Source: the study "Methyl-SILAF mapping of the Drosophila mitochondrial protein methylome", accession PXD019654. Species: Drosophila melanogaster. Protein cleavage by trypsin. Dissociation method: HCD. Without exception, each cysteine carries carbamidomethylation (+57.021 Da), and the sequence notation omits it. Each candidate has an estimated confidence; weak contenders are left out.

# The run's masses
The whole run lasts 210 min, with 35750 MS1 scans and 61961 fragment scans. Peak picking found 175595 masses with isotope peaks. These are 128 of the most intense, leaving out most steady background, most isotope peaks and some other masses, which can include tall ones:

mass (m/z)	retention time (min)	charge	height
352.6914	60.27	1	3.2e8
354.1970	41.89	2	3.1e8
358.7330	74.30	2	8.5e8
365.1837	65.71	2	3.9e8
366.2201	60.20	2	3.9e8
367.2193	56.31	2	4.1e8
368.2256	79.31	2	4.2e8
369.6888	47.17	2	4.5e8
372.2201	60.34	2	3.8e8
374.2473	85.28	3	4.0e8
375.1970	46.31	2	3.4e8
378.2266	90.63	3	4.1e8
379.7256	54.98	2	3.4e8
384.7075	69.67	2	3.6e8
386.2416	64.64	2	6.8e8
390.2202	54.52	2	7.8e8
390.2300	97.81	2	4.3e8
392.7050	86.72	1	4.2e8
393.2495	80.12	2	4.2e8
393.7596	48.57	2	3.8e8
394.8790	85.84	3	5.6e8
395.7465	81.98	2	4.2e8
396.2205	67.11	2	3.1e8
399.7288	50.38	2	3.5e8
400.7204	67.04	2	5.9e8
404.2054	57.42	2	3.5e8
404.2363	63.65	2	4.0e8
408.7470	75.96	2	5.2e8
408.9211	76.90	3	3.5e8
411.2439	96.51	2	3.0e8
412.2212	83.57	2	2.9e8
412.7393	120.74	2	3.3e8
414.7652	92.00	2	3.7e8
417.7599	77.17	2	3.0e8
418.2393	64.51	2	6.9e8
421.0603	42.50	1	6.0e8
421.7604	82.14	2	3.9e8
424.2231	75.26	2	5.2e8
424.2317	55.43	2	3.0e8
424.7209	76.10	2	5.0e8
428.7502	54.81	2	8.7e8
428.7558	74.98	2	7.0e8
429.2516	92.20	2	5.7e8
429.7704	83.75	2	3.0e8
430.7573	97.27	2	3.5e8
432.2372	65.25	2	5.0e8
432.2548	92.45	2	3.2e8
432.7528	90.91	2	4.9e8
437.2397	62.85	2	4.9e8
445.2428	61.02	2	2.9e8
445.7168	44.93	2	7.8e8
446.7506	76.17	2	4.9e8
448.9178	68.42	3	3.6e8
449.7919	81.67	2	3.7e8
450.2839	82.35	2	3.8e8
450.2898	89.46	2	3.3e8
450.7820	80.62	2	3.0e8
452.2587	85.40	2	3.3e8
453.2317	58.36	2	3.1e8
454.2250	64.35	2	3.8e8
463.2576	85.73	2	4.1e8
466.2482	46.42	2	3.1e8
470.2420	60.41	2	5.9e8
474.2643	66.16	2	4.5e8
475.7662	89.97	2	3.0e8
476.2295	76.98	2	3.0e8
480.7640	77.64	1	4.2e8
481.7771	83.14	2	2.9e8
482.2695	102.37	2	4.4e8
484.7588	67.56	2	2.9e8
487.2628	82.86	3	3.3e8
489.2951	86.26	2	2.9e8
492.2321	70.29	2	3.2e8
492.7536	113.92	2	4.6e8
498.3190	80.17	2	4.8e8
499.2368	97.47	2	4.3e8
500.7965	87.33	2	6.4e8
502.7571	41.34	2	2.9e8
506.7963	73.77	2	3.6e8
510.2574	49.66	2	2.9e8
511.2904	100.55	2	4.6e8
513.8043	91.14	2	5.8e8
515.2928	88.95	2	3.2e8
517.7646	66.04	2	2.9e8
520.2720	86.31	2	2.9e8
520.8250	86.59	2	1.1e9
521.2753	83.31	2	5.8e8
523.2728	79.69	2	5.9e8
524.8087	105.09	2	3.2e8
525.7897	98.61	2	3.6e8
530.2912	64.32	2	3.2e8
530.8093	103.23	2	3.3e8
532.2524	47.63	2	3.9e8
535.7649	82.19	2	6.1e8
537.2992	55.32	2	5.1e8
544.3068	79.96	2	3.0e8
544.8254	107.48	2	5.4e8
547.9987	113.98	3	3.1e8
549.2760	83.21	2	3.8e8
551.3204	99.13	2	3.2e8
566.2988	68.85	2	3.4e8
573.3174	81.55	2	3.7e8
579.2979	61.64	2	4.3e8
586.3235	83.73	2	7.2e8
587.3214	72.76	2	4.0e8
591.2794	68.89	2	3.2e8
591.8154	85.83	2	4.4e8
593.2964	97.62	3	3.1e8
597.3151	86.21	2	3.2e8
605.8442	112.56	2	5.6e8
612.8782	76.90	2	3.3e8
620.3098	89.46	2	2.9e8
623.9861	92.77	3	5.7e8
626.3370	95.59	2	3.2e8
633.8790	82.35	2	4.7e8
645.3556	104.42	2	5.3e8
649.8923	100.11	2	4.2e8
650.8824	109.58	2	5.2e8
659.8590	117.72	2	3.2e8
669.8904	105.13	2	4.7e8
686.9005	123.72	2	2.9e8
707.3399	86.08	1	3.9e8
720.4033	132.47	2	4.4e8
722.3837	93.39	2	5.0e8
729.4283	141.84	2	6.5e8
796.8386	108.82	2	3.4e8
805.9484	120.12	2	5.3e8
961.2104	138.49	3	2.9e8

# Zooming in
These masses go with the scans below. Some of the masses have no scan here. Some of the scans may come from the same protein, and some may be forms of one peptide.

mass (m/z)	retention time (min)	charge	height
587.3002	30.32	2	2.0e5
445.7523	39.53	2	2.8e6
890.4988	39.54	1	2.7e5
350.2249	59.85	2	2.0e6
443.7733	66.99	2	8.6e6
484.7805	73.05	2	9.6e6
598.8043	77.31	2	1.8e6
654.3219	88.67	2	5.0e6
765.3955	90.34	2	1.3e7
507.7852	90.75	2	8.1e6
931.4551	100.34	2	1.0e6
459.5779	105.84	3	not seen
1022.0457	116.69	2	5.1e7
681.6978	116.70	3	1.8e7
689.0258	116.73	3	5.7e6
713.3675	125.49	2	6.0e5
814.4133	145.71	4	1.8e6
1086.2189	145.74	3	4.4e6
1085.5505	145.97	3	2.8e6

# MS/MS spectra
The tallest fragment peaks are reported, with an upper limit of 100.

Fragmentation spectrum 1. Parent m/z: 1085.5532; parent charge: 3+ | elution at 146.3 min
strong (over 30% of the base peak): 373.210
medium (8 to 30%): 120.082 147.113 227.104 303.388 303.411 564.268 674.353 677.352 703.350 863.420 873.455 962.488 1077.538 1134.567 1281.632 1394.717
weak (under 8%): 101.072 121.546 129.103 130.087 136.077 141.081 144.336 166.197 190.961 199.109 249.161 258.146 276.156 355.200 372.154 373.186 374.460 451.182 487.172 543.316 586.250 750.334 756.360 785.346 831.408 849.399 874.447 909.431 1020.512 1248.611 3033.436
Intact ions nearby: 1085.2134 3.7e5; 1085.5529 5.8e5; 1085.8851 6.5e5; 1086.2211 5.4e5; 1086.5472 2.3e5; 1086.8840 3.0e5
Ranking:
1. IYESAIDAVADVQDGAQILFGGFGICGIPEK picked at isotope +1 | high, 95%
Ions assigned: {"imm. Q": 101.07, "imm. F": 120.08, "y1-H2O+": 129.10, "y1-NH3+": 130.09, "imm. Y": 136.08, "y1+": 147.11, "internal PE-CO": 199.11, "internal PE": 227.10, "a2+": 249.16, "y2-H2O+": 258.15, "y2+": 276.16, "y3-H2O+": 355.20, "internal QDGA": 372.15, "y3+": 373.21, "internal YESA": 451.18, "y5+": 543.32, "b5+": 564.27, "b6+": 677.35, "y6+": 703.35, "b8+": 863.42, "y8+": 873.46, "b9+": 962.49, "y9+": 1020.51, "y10+": 1077.54, "y11+": 1134.57, "y12+": 1281.63, "y13+": 1394.72}

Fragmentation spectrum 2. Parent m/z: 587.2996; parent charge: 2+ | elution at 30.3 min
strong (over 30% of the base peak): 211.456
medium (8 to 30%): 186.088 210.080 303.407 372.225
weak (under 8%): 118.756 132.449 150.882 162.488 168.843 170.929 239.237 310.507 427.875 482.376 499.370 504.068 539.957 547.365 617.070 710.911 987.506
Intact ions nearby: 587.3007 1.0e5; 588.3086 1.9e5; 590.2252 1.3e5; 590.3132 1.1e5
Ranking:
1. GQTEEQKPQK picked at isotope +1 | very low, 35%
Ions assigned: {"b2+": 186.09, "y3+": 372.23, "y8+": 987.51}

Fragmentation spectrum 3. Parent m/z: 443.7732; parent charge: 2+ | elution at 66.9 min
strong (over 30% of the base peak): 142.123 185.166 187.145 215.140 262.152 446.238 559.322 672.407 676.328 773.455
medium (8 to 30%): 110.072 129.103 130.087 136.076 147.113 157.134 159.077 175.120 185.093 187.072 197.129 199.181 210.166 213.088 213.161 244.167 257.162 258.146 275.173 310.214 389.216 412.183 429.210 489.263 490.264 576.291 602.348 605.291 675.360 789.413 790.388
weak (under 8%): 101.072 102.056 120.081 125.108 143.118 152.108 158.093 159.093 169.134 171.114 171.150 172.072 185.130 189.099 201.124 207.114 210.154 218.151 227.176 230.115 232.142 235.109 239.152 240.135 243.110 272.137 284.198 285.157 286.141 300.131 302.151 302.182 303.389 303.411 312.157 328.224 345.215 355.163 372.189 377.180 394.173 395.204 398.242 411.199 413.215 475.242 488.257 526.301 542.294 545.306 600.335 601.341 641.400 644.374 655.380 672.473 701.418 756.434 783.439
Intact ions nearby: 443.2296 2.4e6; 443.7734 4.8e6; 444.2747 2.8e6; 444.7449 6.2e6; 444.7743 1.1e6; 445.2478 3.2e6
Ranking:
1. ITIIGNQK | very high, 99%
Ions assigned: {"imm. Q": 101.07, "y1-H2O+": 129.10, "y1-NH3+": 130.09, "internal IG-CO": 143.12, "y1+": 147.11, "internal IG": 171.11, "internal GN": 172.07, "a2+": 187.15, "b2-H2O+": 197.13, "internal II-CO": 199.18, "b2+": 215.14, "internal II": 227.18, "internal NQ": 243.11, "y2-H2O+": 257.16, "y2-NH3+": 258.15, "y2+": 275.17, "internal IGN": 285.16, "internal GNQ": 300.13, "b3-H2O+": 310.21, "b3+": 328.22, "y3-NH3+": 372.19, "y3+": 389.22, "internal IIGN": 398.24, "internal IGNQ": 413.22, "y4-NH3+": 429.21, "y4+": 446.24, "y5-NH3+": 542.29, "y5+": 559.32, "y6-NH3+": 655.38, "y6+": 672.41, "y7-NH3+": 756.43, "y7+": 773.46}
Probably co-isolated: VLADLDSR (2+, m/z 444.75): y1+ 175.12, b2+ 213.16, y2+ 262.15, b3+ 284.20, y3+ 377.18, y4+ 490.26, y5+ 605.29, y6+ 676.33, y7+ 789.41

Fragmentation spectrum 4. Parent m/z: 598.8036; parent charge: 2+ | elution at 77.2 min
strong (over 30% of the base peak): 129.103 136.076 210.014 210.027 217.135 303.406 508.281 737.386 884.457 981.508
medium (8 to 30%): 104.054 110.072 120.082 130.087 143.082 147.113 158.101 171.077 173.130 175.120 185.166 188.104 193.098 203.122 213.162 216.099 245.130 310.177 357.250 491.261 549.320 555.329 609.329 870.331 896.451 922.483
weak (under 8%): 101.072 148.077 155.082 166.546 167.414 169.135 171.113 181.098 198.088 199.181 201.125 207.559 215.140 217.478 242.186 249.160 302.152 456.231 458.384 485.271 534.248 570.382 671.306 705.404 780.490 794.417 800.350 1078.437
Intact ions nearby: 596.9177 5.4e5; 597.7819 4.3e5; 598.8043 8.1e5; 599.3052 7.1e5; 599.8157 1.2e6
Ranking:
1. NTPFGATPTYK | very high, 99%
Ions assigned: {"imm. F": 120.08, "y1-H2O+": 129.10, "y1-NH3+": 130.09, "imm. Y": 136.08, "y1+": 147.11, "a2+": 188.10, "b2-H2O+": 198.09, "b2+": 216.10, "internal PFG": 302.15, "y2+": 310.18, "y9++": 491.26, "y4+": 508.28, "y5+": 609.33, "y7+": 737.39, "y8+": 884.46, "y9+": 981.51}

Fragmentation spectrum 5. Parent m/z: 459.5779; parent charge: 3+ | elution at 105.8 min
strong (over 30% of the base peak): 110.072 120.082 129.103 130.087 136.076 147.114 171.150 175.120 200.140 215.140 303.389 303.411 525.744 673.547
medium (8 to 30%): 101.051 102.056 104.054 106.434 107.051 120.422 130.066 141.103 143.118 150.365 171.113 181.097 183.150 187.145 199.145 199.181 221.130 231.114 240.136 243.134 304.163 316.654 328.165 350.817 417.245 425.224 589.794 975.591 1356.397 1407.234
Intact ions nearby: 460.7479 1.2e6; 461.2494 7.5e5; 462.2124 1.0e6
Ranking: unknown

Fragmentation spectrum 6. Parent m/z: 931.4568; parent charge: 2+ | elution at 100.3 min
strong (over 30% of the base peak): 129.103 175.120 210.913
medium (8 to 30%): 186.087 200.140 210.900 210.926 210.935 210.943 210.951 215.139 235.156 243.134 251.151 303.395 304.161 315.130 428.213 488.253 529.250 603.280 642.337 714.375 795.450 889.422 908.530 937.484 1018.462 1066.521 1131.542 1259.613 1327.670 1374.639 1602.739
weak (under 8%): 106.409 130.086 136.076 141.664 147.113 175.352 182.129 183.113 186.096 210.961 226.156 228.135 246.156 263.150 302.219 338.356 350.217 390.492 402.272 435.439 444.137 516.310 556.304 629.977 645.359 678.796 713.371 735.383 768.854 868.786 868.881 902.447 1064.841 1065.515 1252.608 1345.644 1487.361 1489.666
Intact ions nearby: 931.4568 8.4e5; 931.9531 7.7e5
Ranking:
1. KMLDDQIEEDEELVR | high, 90%
Ions assigned: {"y1+": 175.12, "b4+": 488.25, "y4+": 516.31, "b5+": 603.28, "y5+": 645.36, "y7+": 889.42, "y8+": 1018.46, "y9+": 1131.54, "y10+": 1259.61, "y11+": 1374.64, "y12+": 1489.67, "y13+": 1602.74}

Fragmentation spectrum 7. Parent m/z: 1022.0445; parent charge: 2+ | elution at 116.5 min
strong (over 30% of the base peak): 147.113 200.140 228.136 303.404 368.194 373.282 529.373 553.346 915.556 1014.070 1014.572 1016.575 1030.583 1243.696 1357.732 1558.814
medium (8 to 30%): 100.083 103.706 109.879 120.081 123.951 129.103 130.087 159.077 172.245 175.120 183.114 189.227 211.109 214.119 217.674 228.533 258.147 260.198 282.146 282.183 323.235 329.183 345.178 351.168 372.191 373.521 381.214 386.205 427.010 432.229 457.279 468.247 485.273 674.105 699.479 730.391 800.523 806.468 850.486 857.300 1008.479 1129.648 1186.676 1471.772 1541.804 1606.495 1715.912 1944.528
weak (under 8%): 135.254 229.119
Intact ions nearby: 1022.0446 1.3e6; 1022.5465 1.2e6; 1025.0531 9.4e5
Ranking:
1. NITGVSNNGGVDDTGLGVLIK | very high, 99%
Ions assigned: {"y1-H2O+": 129.10, "y1-NH3+": 130.09, "y1+": 147.11, "internal TG": 159.08, "a2+": 200.14, "b2-NH3+": 211.11, "internal GGV": 214.12, "b2+": 228.14, "internal TGV": 258.15, "y2+": 260.20, "b3+": 329.18, "internal TGVS": 345.18, "b4-H2O+": 368.19, "y3+": 373.28, "b4+": 386.21, "a5+": 457.28, "b5-NH3+": 468.25, "b5+": 485.27, "y5+": 529.37, "y7+": 699.48, "y8+": 800.52, "y9+": 915.56, "y10+": 1030.58, "y11+": 1129.65, "y12+": 1186.68, "y13+": 1243.70, "y14+": 1357.73, "y15+": 1471.77, "y16+": 1558.81}

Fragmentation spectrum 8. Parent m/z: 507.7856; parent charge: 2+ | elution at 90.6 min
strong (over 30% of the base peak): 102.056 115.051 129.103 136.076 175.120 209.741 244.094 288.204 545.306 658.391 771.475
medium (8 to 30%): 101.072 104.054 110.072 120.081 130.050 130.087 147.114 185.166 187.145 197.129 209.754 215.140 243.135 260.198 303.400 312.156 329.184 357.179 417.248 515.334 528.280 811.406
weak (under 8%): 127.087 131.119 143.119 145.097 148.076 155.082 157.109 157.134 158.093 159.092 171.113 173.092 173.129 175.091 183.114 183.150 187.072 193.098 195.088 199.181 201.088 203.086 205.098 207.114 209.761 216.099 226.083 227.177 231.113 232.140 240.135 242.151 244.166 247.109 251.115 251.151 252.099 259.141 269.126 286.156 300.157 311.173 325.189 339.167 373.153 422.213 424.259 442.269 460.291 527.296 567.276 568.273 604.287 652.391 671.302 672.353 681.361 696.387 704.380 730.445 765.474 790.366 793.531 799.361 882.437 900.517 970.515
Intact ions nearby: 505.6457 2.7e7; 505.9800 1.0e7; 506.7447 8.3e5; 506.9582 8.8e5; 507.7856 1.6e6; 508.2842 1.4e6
Ranking:
1. GGELLQEIR | very high, 99%
Ions assigned: {"imm. Q": 101.07, "imm. E": 102.06, "b2+": 115.05, "y1-H2O+": 157.11, "y1-NH3+": 158.09, "y1+": 175.12, "a3+": 216.10, "b3-H2O+": 226.08, "b3+": 244.09, "y2+": 288.20, "internal GEL": 300.16, "a4+": 329.18, "b4-H2O+": 339.17, "b4+": 357.18, "y3+": 417.25, "y4-H2O+": 527.30, "y4-NH3+": 528.28, "y4+": 545.31, "y5+": 658.39, "y6+": 771.48, "y7+": 900.52}

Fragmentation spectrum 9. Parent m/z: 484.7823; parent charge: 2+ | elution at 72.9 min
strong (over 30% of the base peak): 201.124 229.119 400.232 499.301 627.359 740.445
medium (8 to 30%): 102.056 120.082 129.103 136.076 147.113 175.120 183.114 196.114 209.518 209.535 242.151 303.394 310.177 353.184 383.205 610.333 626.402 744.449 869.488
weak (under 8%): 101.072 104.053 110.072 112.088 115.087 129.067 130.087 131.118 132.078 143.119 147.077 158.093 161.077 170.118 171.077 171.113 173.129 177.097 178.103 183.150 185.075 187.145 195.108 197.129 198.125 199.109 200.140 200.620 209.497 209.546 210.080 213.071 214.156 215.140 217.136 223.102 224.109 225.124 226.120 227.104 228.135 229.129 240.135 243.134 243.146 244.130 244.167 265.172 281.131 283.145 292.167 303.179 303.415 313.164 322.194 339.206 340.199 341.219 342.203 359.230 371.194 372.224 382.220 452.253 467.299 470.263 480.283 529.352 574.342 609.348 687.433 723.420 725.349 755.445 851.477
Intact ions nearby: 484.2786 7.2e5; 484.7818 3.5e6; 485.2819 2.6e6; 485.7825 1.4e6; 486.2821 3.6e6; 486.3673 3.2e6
Ranking:
1. VELQVPQR | very high, 99%
Ions assigned: {"imm. Q": 101.07, "imm. E": 102.06, "imm. R-NH3": 112.09, "y1-NH3+": 158.09, "y1+": 175.12, "internal VP": 197.13, "internal PQ-CO": 198.13, "internal QV-CO": 200.14, "a2+": 201.12, "internal LQ-CO": 214.16, "internal EL-CO": 215.14, "internal EL-H2O": 225.12, "internal PQ": 226.12, "internal QV": 228.14, "b2+": 229.12, "internal LQ": 242.15, "internal EL": 243.13, "y2+": 303.18, "internal LQV": 341.22, "b3+": 342.20, "internal ELQ-H2O": 353.18, "internal ELQ": 371.19, "y3-H2O+": 382.22, "y3-NH3+": 383.21, "y3+": 400.23, "b4-H2O+": 452.25, "b4+": 470.26, "y4+": 499.30, "y5-NH3+": 610.33, "y5+": 627.36, "y6-NH3+": 723.42, "y6+": 740.45, "y7-H2O+": 851.48, "y7+": 869.49}

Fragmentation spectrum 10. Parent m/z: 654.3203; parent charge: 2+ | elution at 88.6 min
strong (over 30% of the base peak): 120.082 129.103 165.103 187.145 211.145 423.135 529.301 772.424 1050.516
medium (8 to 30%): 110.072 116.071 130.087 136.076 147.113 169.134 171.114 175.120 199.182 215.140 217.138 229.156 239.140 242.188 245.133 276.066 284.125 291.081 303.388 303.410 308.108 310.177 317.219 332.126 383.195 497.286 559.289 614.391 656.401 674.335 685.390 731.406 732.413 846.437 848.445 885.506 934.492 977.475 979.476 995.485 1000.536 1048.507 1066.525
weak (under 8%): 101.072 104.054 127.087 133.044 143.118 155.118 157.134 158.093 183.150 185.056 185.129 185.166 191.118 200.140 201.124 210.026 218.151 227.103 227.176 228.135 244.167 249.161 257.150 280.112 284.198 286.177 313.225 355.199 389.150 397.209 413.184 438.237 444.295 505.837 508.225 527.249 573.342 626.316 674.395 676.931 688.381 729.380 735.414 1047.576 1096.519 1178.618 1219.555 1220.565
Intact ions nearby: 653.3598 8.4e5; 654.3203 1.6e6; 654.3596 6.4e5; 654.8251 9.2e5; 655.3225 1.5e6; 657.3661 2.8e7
Ranking:
1. FCDISGVPDAVK | very high, 99%
Ions assigned: {"imm. F": 120.08, "y1-H2O+": 129.10, "y1-NH3+": 130.09, "imm. C(cam)": 133.04, "y1+": 147.11, "y2-NH3+": 229.16, "a2+": 280.11, "internal PDA": 284.13, "b2+": 308.11, "y3+": 317.22, "internal VPDA": 383.20, "internal CDI": 389.15, "b3+": 423.14, "y5+": 529.30, "y7+": 685.39, "y8+": 772.42, "y9+": 885.51, "y10+": 1000.54}

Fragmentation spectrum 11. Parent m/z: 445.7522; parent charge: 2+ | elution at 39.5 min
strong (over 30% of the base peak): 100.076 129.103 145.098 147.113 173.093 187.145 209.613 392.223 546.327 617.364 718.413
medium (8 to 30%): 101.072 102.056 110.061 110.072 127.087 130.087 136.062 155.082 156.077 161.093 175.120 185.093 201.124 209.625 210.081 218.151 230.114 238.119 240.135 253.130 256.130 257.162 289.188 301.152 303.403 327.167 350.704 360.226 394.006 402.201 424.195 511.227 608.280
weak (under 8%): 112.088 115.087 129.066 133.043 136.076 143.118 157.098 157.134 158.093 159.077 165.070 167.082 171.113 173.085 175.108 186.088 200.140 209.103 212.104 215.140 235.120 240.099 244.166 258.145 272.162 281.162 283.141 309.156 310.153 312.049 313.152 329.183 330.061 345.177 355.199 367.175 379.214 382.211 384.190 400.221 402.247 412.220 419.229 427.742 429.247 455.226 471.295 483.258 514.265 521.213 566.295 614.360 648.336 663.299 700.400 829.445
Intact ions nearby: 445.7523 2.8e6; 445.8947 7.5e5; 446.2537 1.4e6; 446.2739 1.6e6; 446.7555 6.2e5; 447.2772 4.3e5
Ranking:
1. ATTAVSAAAK | very high, 99%
Ions assigned: {"y1-H2O+": 129.10, "y1-NH3+": 130.09, "internal AV-CO": 143.12, "a2+": 145.10, "y1+": 147.11, "b2-H2O+": 155.08, "internal SA": 159.08, "internal AV": 171.11, "b2+": 173.09, "y2-H2O+": 200.14, "y2-NH3+": 201.12, "internal SAA-H2O": 212.10, "y2+": 218.15, "internal SAA": 230.11, "internal AVS-H2O": 240.14, "b3-H2O+": 256.13, "internal AVS": 258.15, "y3-NH3+": 272.16, "y3+": 289.19, "internal SAAA": 301.15, "b4-H2O+": 327.17, "internal AVSA": 329.18, "b4+": 345.18, "y8-H2O++": 350.70, "y4+": 360.23, "y5-H2O+": 429.25, "y6+": 546.33, "y7+": 617.36, "y8-H2O+": 700.40, "y8+": 718.41}

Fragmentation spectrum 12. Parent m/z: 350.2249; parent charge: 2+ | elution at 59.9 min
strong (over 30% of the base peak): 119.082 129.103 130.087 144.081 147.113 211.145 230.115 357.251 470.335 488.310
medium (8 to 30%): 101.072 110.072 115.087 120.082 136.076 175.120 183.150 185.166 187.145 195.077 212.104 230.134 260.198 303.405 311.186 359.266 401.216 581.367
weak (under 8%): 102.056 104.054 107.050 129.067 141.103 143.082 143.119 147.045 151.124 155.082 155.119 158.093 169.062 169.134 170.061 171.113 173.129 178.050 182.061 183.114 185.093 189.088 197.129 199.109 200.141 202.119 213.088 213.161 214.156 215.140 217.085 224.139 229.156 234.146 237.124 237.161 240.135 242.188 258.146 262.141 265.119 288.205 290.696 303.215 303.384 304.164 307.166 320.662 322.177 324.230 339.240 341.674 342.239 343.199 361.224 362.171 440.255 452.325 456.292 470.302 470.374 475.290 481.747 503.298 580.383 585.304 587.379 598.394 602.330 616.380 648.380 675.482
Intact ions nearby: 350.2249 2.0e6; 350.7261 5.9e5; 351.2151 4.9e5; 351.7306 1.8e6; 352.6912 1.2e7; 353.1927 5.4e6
Ranking: no confident match

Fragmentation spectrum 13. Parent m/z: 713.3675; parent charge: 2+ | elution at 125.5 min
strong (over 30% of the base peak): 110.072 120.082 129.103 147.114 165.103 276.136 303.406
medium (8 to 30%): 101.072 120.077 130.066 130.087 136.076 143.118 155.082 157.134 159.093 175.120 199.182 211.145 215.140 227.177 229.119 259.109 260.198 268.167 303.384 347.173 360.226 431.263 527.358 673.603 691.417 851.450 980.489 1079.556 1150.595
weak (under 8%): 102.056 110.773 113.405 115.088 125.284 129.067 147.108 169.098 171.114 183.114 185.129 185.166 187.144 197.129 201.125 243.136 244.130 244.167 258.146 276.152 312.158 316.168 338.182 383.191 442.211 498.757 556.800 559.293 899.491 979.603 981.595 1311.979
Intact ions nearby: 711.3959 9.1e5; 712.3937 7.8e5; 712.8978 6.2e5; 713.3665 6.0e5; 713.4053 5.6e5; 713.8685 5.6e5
Ranking:
1. FQAVECFLANVK | very high, 99%
Ions assigned: {"imm. Q": 101.07, "imm. E": 102.06, "imm. F": 120.08, "y1-H2O+": 129.10, "y1-NH3+": 130.09, "y1+": 147.11, "b2-NH3+": 259.11, "b2+": 276.14, "b3+": 347.17, "y3+": 360.23, "y4+": 431.26, "y6+": 691.42, "y7+": 851.45, "y8+": 980.49, "y9+": 1079.56, "y10+": 1150.60}

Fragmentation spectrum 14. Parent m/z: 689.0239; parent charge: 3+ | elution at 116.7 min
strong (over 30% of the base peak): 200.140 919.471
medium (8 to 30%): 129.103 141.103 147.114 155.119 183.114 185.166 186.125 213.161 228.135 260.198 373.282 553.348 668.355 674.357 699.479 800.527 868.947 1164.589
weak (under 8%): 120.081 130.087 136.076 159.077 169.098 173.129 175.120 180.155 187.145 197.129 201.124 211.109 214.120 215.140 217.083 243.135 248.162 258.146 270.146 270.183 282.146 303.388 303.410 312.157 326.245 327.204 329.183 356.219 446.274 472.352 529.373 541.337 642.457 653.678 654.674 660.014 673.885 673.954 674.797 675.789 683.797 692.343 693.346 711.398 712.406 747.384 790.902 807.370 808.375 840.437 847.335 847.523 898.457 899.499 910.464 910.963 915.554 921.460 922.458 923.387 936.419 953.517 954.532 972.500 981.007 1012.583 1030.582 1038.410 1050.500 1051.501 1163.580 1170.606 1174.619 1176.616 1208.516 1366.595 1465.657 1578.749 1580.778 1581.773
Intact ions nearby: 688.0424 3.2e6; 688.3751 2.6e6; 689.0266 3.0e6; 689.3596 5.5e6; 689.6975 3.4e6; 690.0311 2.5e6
Ranking: no reliable match

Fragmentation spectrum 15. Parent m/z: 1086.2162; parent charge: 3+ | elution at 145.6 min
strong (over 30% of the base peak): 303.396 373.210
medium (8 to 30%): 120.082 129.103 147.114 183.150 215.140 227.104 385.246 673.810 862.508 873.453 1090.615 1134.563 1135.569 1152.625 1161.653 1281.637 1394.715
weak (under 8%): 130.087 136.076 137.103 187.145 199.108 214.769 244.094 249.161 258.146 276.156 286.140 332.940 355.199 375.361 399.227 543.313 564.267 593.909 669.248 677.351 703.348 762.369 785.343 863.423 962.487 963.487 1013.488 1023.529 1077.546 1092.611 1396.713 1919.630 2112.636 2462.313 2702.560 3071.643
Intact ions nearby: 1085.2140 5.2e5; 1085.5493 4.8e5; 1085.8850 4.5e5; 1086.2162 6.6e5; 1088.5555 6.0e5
Ranking:
1. IYESAIDAVADVQDGAQILFGGFGICGIPEK picked at isotope +3 | high, 85%
Ions assigned: {"imm. F": 120.08, "y1-H2O+": 129.10, "y1-NH3+": 130.09, "imm. Y": 136.08, "y1+": 147.11, "internal PE-CO": 199.11, "internal PE": 227.10, "internal QD": 244.09, "a2+": 249.16, "y2-H2O+": 258.15, "y2+": 276.16, "internal DAV": 286.14, "y3-H2O+": 355.20, "y3+": 373.21, "internal IDAV": 399.23, "y5+": 543.31, "b5+": 564.27, "b6+": 677.35, "y6+": 703.35, "b8+": 863.42, "y8+": 873.45, "b9+": 962.49, "b9+ isotope": 963.49, "y10+": 1077.55, "y11+": 1134.56, "y11+ isotope": 1135.57, "y12+": 1281.64, "y13+": 1394.72}

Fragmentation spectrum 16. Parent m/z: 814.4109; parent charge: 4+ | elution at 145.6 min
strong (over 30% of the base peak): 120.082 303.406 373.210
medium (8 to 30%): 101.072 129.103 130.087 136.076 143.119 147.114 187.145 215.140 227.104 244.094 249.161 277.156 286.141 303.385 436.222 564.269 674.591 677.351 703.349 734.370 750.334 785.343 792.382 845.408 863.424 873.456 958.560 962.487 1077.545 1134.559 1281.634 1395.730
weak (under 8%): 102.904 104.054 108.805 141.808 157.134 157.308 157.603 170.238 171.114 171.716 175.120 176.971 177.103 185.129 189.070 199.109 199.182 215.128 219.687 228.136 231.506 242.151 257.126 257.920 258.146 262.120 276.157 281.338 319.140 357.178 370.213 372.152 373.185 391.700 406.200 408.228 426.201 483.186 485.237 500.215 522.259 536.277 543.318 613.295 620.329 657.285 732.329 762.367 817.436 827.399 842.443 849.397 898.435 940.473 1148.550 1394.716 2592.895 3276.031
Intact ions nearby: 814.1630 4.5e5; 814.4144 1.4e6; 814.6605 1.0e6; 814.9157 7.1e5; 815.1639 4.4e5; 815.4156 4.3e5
Ranking:
1. IYESAIDAVADVQDGAQILFGGFGICGIPEK picked at isotope +1 | moderate, 75%
2. IYESAIDAVADVQDGAQ(deam)ILFGGFGICGIPEK | very low, 15%
Deamidation and a 13C precursor both add about 1 Da.
Ions assigned, taking the likeliest candidate: {"imm. Q": 101.07, "imm. F": 120.08, "y1-H2O+": 129.10, "y1-NH3+": 130.09, "imm. Y": 136.08, "internal AV-CO": 143.12, "y1+": 147.11, "internal AI-CO": 157.13, "internal AV": 171.11, "internal AI": 185.13, "internal PE-CO": 199.11, "internal PE": 227.10, "internal VQ": 228.14, "internal QI": 242.15, "internal QD": 244.09, "a2+": 249.16, "internal GAQ": 257.13, "y2-H2O+": 258.15, "internal FGG": 262.12, "y2+": 276.16, "b2+": 277.16, "internal DAV": 286.14, "internal GGFG": 319.14, "internal DAVA": 357.18, "internal GAQI": 370.21, "internal QDGA": 372.15, "y3+": 373.21, "b3+": 406.20, "a5+": 536.28, "y5+": 543.32, "b5+": 564.27, "b6+": 677.35, "y6+": 703.35, "b7+": 792.38, "b8-H2O+": 845.41, "b8+": 863.42, "y8+": 873.46, "b9+": 962.49, "y10+": 1077.55, "y11+": 1134.56, "b11+": 1148.55, "y12+": 1281.63, "y13+": 1394.72, "y13+ isotope": 1395.73}

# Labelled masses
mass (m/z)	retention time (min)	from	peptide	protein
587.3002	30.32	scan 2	GQTEEQKPQK picked at isotope +1 (only a guess)	papi, if the peptide is right
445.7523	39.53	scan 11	ATTAVSAAAK	papi
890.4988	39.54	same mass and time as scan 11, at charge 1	ATTAVSAAAK	papi
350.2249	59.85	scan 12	no label	-
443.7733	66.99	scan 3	ITIIGNQK	papi
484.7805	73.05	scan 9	VELQVPQR	papi
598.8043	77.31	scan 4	NTPFGATPTYK	papi
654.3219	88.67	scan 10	FCDISGVPDAVK	papi
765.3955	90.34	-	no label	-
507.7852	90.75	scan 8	GGELLQEIR	papi
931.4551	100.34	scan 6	KMLDDQIEEDEELVR	papi
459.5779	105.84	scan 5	no label	-
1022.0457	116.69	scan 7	NITGVSNNGGVDDTGLGVLIK	Scot
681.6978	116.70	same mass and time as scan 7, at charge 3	NITGVSNNGGVDDTGLGVLIK	Scot
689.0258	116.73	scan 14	no label	-
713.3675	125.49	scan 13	FQAVECFLANVK	papi
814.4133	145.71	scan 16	IYESAIDAVADVQDGAQILFGGFGICGIPEK picked at isotope +1 (uncertain)	Scot
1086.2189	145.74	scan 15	IYESAIDAVADVQDGAQILFGGFGICGIPEK picked at isotope +3	Scot
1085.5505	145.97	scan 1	IYESAIDAVADVQDGAQILFGGFGICGIPEK picked at isotope +1	Scot

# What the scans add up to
- Scans 1, 7, 15 and 16: 2 peptides of Succinyl-CoA:3-ketoacid-coenzyme A transferase, mitochondrial (Scot, Q9W058). These scans cover residues 36-66 and 78-98 of its 516 residues.
- Scans 3, 4, 6, 8, 9, 10, 11 and 13: 8 peptides of Tudor and KH domain-containing protein homolog (papi, Q9VQ91). These scans cover residues 4-14, 110-121, 139-146, 155-163, 183-190, 197-211, 377-388 and 431-440 of its 576 residues. Scan 2 may belong here too.